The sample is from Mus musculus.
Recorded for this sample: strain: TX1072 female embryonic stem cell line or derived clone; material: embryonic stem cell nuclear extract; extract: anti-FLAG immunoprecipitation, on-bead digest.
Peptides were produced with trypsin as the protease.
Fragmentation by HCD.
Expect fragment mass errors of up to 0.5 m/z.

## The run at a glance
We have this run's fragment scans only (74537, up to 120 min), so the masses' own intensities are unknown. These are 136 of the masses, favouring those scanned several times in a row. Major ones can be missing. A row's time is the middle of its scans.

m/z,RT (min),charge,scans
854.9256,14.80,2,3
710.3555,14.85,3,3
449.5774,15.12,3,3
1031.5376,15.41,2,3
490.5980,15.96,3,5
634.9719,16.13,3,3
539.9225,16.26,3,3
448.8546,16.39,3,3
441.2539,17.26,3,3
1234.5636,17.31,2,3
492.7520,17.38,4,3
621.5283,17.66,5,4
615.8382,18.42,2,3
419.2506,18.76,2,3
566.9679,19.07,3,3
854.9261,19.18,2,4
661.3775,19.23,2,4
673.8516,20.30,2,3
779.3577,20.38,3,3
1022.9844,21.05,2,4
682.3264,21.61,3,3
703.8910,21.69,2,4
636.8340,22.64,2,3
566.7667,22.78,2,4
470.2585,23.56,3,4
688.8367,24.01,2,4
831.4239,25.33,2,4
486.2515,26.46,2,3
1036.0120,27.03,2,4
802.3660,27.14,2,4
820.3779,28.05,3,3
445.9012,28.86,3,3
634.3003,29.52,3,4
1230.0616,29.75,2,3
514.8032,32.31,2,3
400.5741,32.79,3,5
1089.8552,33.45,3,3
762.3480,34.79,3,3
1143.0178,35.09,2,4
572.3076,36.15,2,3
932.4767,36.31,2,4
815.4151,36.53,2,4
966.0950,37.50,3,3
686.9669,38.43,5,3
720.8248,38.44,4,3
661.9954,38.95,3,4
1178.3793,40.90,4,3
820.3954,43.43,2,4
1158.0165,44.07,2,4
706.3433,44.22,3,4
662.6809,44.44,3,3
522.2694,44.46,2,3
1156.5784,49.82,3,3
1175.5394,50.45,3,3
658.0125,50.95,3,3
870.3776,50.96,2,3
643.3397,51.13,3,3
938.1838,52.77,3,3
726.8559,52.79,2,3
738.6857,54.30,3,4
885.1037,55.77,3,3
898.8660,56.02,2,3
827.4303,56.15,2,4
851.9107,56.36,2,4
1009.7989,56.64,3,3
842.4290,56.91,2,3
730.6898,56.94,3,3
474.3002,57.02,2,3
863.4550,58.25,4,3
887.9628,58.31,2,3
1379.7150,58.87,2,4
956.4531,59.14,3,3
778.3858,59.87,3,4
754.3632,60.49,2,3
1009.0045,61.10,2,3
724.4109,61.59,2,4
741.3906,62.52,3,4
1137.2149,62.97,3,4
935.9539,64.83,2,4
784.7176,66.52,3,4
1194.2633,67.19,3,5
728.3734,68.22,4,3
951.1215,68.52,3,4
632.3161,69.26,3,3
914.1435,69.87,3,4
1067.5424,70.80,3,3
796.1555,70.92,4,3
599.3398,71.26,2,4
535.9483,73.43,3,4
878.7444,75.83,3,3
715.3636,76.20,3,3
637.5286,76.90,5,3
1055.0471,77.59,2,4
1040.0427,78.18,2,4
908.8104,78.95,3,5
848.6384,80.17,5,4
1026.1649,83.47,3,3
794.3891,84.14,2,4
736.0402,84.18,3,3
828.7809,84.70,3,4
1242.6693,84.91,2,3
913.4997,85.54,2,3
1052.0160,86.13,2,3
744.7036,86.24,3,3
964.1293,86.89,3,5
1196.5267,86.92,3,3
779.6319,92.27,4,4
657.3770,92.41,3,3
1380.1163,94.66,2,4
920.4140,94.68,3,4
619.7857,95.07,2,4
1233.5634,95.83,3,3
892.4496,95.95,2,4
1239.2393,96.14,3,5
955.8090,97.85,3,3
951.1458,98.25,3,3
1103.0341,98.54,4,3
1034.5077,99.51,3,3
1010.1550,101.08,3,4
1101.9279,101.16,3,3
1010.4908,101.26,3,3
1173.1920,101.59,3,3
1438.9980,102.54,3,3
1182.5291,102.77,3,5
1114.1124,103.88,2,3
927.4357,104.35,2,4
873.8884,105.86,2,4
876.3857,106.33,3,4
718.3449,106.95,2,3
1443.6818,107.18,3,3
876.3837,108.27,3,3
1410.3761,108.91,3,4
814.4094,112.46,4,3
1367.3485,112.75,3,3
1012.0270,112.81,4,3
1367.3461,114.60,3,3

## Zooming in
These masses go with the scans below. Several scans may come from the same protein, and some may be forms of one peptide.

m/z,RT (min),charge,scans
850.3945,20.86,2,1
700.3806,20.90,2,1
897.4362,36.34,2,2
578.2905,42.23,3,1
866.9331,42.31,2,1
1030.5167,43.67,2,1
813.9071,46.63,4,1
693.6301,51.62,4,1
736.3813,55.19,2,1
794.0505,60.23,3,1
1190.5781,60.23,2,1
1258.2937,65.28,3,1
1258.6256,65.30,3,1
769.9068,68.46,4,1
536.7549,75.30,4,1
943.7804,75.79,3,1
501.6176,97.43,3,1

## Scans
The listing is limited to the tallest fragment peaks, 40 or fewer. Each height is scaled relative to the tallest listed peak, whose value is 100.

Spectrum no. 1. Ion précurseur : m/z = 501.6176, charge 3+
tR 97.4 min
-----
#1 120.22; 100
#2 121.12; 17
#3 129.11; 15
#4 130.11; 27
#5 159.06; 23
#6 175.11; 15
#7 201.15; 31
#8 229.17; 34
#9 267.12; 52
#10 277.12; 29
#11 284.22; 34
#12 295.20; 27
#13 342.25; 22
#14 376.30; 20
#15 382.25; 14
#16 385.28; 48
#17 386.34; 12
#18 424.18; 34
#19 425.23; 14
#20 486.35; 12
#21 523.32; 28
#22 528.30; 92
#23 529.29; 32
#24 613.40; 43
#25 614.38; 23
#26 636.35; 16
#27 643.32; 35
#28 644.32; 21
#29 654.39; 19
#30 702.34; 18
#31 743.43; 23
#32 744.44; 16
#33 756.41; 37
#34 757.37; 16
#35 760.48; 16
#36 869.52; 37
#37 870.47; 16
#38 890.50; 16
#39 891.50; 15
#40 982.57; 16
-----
Fragment annotation: 175.11 is y1 +R, 385.28 is y3 +IP, 613.40 is y5 +LD, 760.48 is y6 +F, 424.18 is y7^2 +S, 743.43 is b6, 890.50 is b7 +F, 120.22 is Imm-F, 159.06 is Imm-W, 386.34 is y3 M+1, 614.38 is y5 M+1
Proposed peptide: KLDLWSFLDIPR (prob. 90%)

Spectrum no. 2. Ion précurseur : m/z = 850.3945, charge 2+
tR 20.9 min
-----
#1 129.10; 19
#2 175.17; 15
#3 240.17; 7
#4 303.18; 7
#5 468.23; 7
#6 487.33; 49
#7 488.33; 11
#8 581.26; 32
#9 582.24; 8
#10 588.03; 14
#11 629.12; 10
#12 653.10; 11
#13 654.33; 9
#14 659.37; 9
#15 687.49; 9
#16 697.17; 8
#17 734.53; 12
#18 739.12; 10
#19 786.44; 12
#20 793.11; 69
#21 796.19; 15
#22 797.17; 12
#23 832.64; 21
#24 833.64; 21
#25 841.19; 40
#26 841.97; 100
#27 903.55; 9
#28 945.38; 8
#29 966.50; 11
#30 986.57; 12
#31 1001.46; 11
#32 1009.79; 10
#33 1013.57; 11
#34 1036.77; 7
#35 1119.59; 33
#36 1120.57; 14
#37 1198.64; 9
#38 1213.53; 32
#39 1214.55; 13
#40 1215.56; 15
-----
Fragment annotation: 175.17 is y1 +R, 487.33 is y4 +LQA, 659.37 is y6 +GD, 903.55 is y8 +MI, 1119.59 is y10 +SE, 793.11 is y14^2, 581.26 is b5, 1213.53 is b11, 841.19 is prec-H2O^2, 488.33 is y4 M+1, 582.24 is b5 M+1, 1120.57 is y10 M+1, 1214.55 is b11 M+1
Proposed peptide: DRGHDSEMIGDLQAR (prob. 90%)

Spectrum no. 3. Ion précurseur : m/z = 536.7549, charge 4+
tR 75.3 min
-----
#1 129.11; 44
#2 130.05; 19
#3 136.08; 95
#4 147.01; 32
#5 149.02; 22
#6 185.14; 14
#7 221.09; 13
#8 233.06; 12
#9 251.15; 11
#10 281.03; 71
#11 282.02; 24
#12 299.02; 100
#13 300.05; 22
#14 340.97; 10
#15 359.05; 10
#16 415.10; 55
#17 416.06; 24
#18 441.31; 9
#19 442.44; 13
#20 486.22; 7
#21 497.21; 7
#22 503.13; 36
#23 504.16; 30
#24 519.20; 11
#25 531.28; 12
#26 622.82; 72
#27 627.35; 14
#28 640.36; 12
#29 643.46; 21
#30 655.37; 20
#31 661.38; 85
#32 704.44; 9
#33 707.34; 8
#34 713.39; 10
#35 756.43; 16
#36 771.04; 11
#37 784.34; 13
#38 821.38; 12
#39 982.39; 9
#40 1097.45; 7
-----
Fragment annotation: no ion series assigned
Proposed peptide: unidentified

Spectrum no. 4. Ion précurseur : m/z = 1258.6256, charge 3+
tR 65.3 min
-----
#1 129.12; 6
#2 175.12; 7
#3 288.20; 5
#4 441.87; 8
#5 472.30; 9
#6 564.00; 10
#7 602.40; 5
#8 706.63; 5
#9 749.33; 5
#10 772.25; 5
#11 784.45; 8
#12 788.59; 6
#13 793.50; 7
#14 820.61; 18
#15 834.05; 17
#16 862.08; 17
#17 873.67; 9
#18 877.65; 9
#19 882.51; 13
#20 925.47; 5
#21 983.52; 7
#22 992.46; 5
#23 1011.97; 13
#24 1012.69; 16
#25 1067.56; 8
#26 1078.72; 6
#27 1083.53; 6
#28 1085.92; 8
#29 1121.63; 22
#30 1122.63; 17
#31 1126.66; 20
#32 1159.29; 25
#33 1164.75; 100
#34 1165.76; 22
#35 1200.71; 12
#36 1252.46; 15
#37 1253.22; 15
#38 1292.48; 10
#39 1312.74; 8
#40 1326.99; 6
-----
Fragment annotation: 175.12 is y1 +R, 288.20 is y2 +L, 472.30 is y4 +PS, 882.51 is y8, 441.87 is y8^2, 1126.66 is y10 +PF, 564.00 is y10^2, 1312.74 is y12 +GE, 834.05 is y16^2, 877.65 is y17^2 +S, 1011.97 is y20^2 +PTA, 1085.92 is y21^2 +F, 1253.22 is y24^2 +FST, 602.40 is b6, 749.33 is b7 +F, 788.59 is b8-H2O, 129.12 is a1, 1252.46 is prec-H2O^3
Proposed peptide: RVSTSAFGSSNSSFSTFPTASPGSLGEPFPANKPSLR via the M+1 peak (prob. 90%)

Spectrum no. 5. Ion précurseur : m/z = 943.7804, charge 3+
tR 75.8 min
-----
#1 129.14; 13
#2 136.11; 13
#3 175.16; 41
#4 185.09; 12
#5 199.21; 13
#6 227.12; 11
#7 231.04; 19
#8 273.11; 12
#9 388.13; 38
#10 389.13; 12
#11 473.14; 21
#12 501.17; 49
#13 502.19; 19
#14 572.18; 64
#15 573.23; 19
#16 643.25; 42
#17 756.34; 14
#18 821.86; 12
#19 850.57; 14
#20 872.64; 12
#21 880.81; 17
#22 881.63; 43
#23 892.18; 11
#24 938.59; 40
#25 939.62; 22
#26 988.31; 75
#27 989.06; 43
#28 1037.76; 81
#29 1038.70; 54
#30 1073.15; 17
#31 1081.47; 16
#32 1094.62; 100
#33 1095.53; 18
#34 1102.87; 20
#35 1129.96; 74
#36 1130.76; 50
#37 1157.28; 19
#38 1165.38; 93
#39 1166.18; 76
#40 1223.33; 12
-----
Fragment annotation: no ion series assigned
Proposed peptide: unknown

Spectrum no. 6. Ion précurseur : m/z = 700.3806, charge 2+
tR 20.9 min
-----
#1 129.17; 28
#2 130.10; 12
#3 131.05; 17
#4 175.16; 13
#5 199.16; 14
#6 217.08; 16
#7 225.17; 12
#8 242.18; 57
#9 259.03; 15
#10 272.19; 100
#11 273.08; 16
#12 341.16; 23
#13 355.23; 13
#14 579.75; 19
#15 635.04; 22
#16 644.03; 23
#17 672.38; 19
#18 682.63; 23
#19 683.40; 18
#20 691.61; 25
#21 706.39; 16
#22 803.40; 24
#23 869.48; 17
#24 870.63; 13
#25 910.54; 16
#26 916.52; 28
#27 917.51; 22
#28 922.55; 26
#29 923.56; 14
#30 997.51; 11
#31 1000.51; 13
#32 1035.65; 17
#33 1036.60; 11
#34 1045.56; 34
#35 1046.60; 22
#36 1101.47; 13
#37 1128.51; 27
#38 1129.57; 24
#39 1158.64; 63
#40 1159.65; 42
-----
Fragment annotation: 803.40 is y6, 916.52 is y7 +L, 1045.56 is y8 +E, 1158.64 is y9 +L, 579.75 is y9^2, 644.03 is y10^2 +Q, 242.18 is b2 +LQ, 355.23 is b3 +L, 129.17 is y1-H2O, 672.38 is y5-NH3, 635.04 is y10-H2O^2, 225.17 is b2-NH3, 691.61 is prec-H2O^2, 1046.60 is y8 M+1, 1159.65 is y9 M+1
Proposed peptide: LQLELNQEREK (prob. 99%)

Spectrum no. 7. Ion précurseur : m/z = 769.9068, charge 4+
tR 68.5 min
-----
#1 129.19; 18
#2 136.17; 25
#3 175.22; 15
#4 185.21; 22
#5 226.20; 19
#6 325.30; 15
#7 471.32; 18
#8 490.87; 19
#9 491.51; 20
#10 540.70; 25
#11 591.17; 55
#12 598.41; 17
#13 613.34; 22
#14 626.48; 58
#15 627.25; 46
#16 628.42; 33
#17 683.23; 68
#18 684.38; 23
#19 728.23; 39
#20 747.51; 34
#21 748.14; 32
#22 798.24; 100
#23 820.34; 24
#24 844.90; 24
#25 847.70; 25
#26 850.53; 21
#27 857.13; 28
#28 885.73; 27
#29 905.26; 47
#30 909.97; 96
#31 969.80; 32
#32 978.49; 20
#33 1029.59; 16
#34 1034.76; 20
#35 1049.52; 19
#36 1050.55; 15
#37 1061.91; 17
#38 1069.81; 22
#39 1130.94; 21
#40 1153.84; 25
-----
Fragment annotation: 175.22 is y1 +R, 490.87 is y9^2, 591.17 is y11^2 +TV, 626.48 is y12^2 +A, 683.23 is y13^2 +I, 747.51 is y14^2 +E, 798.24 is y15^2 +T, 905.26 is y17^2 +DV, 969.80 is y18^2 +E, 1069.81 is y20^2 +AE, 1153.84 is y22^2 +PA, 613.34 is y5-NH3, 850.53 is b9-NH3, 847.70 is y16^2 or b17-H2O^2
Proposed peptide: ATPQVSSVPAAEEDVTEIATVPGVPTRTPR via the M+1 peak (prob. 90%)

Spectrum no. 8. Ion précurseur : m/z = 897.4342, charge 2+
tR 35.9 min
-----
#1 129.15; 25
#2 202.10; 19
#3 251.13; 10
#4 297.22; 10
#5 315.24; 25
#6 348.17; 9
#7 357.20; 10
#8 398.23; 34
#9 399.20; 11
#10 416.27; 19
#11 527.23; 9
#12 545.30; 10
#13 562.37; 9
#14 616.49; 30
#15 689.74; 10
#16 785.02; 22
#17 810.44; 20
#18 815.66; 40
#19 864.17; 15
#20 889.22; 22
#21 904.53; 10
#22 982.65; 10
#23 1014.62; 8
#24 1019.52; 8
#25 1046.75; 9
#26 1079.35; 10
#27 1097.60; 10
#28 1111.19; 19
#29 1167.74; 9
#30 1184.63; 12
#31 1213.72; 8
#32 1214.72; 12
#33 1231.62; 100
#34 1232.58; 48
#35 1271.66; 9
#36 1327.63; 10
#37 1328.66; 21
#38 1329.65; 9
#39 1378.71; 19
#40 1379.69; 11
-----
Fragment annotation: 562.37 is y5, 904.53 is y8 +NDI, 1019.52 is y9 +D, 1231.62 is y11 +PD, 616.49 is y11^2, 1378.71 is y12 +F, 202.10 is b2 +NS, 315.24 is b3 +L, 416.27 is b4 +T, 129.15 is y1-H2O, 297.22 is b3-H2O, 398.23 is b4-H2O, 815.66 is b15-H2O^2, 545.30 is b5-H2O or y5-NH3, 1379.69 is y12 M+1
Proposed peptide: NSLTFPDDNDISKEAK (prob. 90%)

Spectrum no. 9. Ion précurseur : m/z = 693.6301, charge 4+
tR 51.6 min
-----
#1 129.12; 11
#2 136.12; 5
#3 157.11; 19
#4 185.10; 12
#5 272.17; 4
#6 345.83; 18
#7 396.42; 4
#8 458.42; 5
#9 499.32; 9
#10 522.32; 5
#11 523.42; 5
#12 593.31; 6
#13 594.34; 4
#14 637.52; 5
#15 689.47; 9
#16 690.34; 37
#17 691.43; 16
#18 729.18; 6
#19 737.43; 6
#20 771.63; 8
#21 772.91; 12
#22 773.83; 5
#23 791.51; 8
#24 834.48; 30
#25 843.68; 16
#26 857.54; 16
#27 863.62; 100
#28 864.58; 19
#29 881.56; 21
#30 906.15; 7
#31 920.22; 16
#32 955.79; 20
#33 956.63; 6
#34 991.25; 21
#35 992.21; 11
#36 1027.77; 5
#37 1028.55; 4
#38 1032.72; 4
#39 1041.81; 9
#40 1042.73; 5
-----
Fragment annotation: 522.32 is y4, 593.31 is y5 +A, 690.34 is y6 +P, 345.83 is y6^2, 791.51 is y7 +T, 396.42 is y7^2, 185.10 is b2 +AL, 272.17 is b3 +S, 863.62 is b18^2, 920.22 is b19^2 +L, 991.25 is b21^2 +AA, 1041.81 is b22^2 +T, 1032.72 is b22-H2O^2, 157.11 is a2 or y1-H2O, 834.48 is y17^2 or y25^3, 955.79 is b20^2 or y19^2, 689.47 is prec-H2O^4, 691.43 is y6 M+1
Proposed peptide: ALSPAAPRPSRGPSPGPELAATPASIFR (prob. 90%)

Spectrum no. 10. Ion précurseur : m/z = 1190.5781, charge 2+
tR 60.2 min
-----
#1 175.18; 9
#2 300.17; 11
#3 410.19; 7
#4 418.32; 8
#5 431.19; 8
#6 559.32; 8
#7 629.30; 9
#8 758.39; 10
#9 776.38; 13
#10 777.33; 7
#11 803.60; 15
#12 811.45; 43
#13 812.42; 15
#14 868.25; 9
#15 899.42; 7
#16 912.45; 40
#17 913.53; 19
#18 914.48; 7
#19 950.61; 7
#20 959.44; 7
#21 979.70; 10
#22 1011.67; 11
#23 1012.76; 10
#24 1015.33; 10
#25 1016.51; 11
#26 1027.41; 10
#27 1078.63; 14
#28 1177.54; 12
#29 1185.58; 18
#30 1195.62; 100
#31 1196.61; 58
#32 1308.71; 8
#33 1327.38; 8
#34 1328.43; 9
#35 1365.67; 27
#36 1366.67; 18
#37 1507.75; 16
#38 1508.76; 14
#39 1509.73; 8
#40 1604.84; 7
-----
Fragment annotation: 175.18 is y1 +R, 418.32 is y3 +NE, 811.45 is y8, 912.45 is y9 +T, 1027.41 is y10 +D, 1195.62 is y12 +PA, 1308.71 is y13 +L, 1365.67 is y14 +G, 1507.75 is y16 +AA, 1604.84 is y17 +P, 431.19 is b4, 776.38 is b7 +SEE, 1015.33 is b10 +PAA, 1185.58 is b12 +GL, 1177.54 is y12-H2O, 300.17 is b3-H2O, 629.30 is b6-H2O, 758.39 is b7-H2O, 777.33 is b7 M+1, 812.42 is y8 M+1, 913.53 is y9 M+1, 1196.61 is y12 M+1, 1366.67 is y14 M+1, 1508.76 is y16 M+1
Proposed peptide: VSMLSEEPAAGLPADTPGPAANER (prob. 90%)

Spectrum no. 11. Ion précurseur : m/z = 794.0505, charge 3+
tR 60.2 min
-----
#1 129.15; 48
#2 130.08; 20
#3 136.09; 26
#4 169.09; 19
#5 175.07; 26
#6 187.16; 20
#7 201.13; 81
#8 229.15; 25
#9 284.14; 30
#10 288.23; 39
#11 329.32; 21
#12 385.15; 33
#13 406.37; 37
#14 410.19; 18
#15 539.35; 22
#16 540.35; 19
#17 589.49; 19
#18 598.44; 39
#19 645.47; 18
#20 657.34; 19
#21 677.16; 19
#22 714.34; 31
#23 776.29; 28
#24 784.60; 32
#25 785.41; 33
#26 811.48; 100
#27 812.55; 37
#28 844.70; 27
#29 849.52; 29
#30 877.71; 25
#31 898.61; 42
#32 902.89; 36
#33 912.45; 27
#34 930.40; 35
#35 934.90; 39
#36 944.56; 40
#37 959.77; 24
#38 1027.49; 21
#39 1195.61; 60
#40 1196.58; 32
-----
Same neutral mass as scan 10, in a different charge state and at about the same time. Shared peaks include scan 10's b7, y1, y8, y9, y10 and y12.
Fragment annotation: 175.07 is y1 +R, 657.34 is y6, 329.32 is y6^2, 714.34 is y7 +G, 811.48 is y8 +P, 406.37 is y8^2, 912.45 is y9 +T, 1027.49 is y10 +D, 1195.61 is y12 +PA, 598.44 is y12^2, 187.16 is b2 +VS, 776.29 is b7, 944.56 is b9 +PA, 677.16 is b14^2, 785.41 is b16^2 +DT, 589.49 is y12-H2O^2, 169.09 is b2-H2O, 812.55 is y8 M+1, 1196.58 is y12 M+1
Proposed peptide: VSMLSEEPAAGLPADTPGPAANER (prob. 90%)

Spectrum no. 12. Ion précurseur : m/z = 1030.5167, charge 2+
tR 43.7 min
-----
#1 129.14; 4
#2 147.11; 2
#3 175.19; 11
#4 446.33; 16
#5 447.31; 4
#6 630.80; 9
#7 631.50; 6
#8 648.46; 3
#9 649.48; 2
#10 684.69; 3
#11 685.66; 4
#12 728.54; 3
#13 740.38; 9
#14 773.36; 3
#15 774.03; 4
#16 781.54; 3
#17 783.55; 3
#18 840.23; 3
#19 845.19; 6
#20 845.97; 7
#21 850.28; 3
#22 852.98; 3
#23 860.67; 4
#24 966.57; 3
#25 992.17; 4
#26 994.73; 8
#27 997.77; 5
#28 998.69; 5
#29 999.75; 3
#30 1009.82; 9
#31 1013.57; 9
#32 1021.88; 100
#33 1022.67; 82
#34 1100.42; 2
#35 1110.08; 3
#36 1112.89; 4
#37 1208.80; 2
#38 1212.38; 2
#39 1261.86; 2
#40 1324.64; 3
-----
Fragment annotation: 175.19 is y1 +R, 446.33 is y4 +TAV, 648.46 is y6 +SD, 630.80 is y11^2, 966.57 is y17^2, 783.55 is b7-NH3, 1021.88 is prec-H2O^2, 447.31 is y4 M+1
Proposed peptide: QLEEANDLLRTESDTAVR (prob. 90%)

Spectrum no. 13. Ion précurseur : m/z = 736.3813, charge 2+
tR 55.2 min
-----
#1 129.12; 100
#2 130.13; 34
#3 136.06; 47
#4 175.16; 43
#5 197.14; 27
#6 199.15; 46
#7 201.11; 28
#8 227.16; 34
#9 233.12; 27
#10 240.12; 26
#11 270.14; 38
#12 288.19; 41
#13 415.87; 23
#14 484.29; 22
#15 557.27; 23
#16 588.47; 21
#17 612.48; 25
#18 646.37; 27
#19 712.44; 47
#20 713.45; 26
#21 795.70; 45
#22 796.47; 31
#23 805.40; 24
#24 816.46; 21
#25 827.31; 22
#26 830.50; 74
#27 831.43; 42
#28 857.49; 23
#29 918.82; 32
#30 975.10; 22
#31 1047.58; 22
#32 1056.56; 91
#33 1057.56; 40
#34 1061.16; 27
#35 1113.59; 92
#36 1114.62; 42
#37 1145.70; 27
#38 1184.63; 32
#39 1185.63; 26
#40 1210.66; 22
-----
Fragment annotation: 175.16 is y1 +R, 646.37 is y5, 830.50 is y7 +PS, 415.87 is y7^2, 1056.56 is y9 +PE, 1113.59 is y10 +G, 557.27 is y10^2, 1184.63 is y11 +A, 288.19 is b3 +SSL, 270.14 is b3-H2O, 831.43 is y7 M+1, 1057.56 is y9 M+1, 1114.62 is y10 M+1, 1185.63 is y11 M+1
Proposed peptide: SSLAGPEPSLTWAR (prob. 90%)

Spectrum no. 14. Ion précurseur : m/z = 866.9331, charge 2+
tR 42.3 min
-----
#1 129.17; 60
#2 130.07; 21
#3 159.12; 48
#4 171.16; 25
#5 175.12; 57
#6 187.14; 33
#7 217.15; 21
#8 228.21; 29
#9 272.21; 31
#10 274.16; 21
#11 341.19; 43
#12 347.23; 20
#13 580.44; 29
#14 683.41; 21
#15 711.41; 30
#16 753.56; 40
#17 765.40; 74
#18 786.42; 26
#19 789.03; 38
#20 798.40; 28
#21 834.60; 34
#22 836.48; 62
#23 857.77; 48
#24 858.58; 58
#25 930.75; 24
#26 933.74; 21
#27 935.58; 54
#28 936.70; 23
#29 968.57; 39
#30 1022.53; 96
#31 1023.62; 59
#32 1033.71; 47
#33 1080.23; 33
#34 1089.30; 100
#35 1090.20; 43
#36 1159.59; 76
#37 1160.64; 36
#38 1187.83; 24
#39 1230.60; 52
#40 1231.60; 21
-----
Fragment annotation: 175.12 is y1 +R, 765.40 is y7, 836.48 is y8 +A, 935.58 is y9 +V, 1022.53 is y10 +S, 1159.59 is y11 +H, 580.44 is y11^2, 1230.60 is y12 +A, 753.56 is y14^2 +FQ, 789.03 is y15^2 +A, 228.21 is b3 +GVA, 711.41 is b7, 798.40 is b8 +S, 968.57 is b10 +VA, 129.17 is a2, 347.23 is a4, 683.41 is a7, 857.77 is prec-H2O^2, 936.70 is y9 M+1, 1023.62 is y10 M+1, 1160.64 is y11 M+1, 1231.60 is y12 M+1
Proposed peptide: GVAFQAHSVAPGSFMAR (prob. 99%)

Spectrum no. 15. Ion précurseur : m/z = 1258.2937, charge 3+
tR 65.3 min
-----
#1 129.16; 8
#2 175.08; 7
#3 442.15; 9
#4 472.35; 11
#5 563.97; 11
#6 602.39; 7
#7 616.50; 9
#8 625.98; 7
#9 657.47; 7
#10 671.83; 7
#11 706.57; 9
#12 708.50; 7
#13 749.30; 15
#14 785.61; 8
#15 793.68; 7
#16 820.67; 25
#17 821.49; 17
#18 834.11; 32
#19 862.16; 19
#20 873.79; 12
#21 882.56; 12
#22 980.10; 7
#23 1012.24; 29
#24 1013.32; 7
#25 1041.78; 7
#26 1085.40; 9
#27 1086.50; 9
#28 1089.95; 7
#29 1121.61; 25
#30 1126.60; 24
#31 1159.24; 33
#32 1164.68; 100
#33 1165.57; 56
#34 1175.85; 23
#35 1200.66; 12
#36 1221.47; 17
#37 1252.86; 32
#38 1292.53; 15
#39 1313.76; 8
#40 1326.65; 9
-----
Fragment annotation: 175.08 is y1 +R, 472.35 is y4 +PSL, 882.56 is y8, 442.15 is y8^2, 1126.60 is y10 +PF, 563.97 is y10^2, 834.11 is y16^2, 1012.24 is y20^2, 1085.40 is y21^2 +F, 602.39 is b6, 749.30 is b7 +F, 708.50 is b14^2, 1164.68 is b12-NH3, 129.16 is a1, 1165.57 is b12-NH3 M+1
Proposed peptide: RVSTSAFGSSNSSFSTFPTASPGSLGEPFPANKPSLR (prob. 90%)

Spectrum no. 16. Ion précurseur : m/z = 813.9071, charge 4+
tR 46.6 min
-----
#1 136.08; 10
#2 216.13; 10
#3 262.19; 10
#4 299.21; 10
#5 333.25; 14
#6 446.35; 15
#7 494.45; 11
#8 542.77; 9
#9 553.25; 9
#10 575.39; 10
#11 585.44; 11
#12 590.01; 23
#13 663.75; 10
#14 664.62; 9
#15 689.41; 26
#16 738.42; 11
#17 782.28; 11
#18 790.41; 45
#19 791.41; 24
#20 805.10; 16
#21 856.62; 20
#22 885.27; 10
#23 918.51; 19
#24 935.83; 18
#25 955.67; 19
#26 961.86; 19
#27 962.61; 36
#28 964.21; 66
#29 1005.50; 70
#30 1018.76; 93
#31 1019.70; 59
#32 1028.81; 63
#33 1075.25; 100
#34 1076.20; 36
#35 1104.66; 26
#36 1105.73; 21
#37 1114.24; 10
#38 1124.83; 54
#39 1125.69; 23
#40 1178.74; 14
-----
Fragment annotation: 262.19 is y2 +SR, 333.25 is y3 +A, 446.35 is y4 +L, 575.39 is y5 +E, 689.41 is y6 +N, 790.41 is y7 +T, 918.51 is y8 +Q, 1005.50 is y9 +S, 1104.66 is y10 +V, 885.27 is y16^2, 935.83 is y17^2 +T, 964.21 is y18^2 +G, 1028.81 is y19^2 +E, 553.25 is b5, 738.42 is b7 +QG, 542.77 is b11^2, 663.75 is b13^2 +LE, 856.62 is b17^2, 961.86 is b19^2 +PN, 1018.76 is b20^2 +I, 1075.25 is b21^2 +L, 1124.83 is b22^2 +V, 791.41 is y7 M+1, 1105.73 is y10 M+1
Proposed peptide: SAQEHQGMASGLEGTARPNILVSQTNELASR (prob. 99%)

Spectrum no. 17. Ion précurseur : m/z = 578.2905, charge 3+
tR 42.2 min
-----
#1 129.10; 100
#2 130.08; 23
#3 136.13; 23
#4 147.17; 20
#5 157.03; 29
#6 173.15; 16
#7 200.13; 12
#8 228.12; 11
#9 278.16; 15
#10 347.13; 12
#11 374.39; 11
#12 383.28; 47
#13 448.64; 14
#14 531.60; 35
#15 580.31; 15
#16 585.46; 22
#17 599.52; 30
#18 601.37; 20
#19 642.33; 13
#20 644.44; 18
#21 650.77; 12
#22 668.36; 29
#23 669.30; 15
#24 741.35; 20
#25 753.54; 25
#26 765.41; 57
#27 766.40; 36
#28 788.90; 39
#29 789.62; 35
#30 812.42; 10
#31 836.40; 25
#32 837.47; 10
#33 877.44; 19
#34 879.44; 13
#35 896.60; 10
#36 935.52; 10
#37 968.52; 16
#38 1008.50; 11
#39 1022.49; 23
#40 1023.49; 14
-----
The same neutral mass as scan 14, in a different charge state and at about the same time. Recurring here: scan 14's b10, y7, y8, y9, y10, y11^2, y14^2 and y15^2.
Fragment annotation: 668.36 is y6, 765.41 is y7 +P, 383.28 is y7^2, 836.40 is y8 +A, 935.52 is y9 +V, 1022.49 is y10 +S, 580.31 is y11^2 +H, 753.54 is y14^2 +FQA, 788.90 is y15^2 +A, 157.03 is b2 +GV, 228.12 is b3 +A, 968.52 is b10, 879.44 is b9-H2O, 129.10 is a2, 200.13 is a3, 669.30 is y6 M+1, 766.40 is y7 M+1, 837.47 is y8 M+1, 1023.49 is y10 M+1
Proposed peptide: GVAFQAHSVAPGSFMAR (prob. 99%)

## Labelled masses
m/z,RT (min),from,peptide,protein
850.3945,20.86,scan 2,DRGHDSEMIGDLQAR,Rock1
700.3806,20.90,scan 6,LQLELNQEREK,Rock1
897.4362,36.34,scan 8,NSLTFPDDNDISKEAK,Rock1
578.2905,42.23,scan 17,GVAFQAHSVAPGSFMAR,Gas2l1
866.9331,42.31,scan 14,GVAFQAHSVAPGSFMAR,Gas2l1
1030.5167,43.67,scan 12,QLEEANDLLRTESDTAVR,Rock1
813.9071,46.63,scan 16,SAQEHQGMASGLEGTARPNILVSQTNELASR,Tcf20
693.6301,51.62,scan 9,ALSPAAPRPSRGPSPGPELAATPASIFR,Gas2l1
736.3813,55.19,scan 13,SSLAGPEPSLTWAR,Gas2l1
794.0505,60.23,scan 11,VSMLSEEPAAGLPADTPGPAANER,Net1
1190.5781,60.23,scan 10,VSMLSEEPAAGLPADTPGPAANER,Net1
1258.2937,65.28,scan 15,RVSTSAFGSSNSSFSTFPTASPGSLGEPFPANKPSLR,Mcm3ap
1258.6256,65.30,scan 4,RVSTSAFGSSNSSFSTFPTASPGSLGEPFPANKPSLR via the M+1 peak,Mcm3ap
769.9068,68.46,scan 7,ATPQVSSVPAAEEDVTEIATVPGVPTRTPR via the M+1 peak,Gas2l1
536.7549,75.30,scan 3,unlabelled,-
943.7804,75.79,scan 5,unlabelled,-
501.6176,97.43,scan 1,KLDLWSFLDIPR,Net1

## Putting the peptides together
- Scans 1, 10 and 11: 2 peptides of Neuroepithelial cell-transforming gene 1 protein (Net1, Q9Z206). These scans cover residues 20-43 and 301-312 of its 595 residues.
- Scans 2, 6, 8 and 12: 4 peptides of Rho-associated protein kinase 1 (Rock1, P70335). These scans cover residues 295-310, 546-563, 616-630 and 1037-1047 of its 1354 residues.
- Scans 7, 9, 13, 14 and 17: 4 peptides of GAS2-like protein 1 (Gas2l1, Q8JZP9). These scans cover residues 84-100, 170-199, 480-507 and 617-630 of its 678 residues.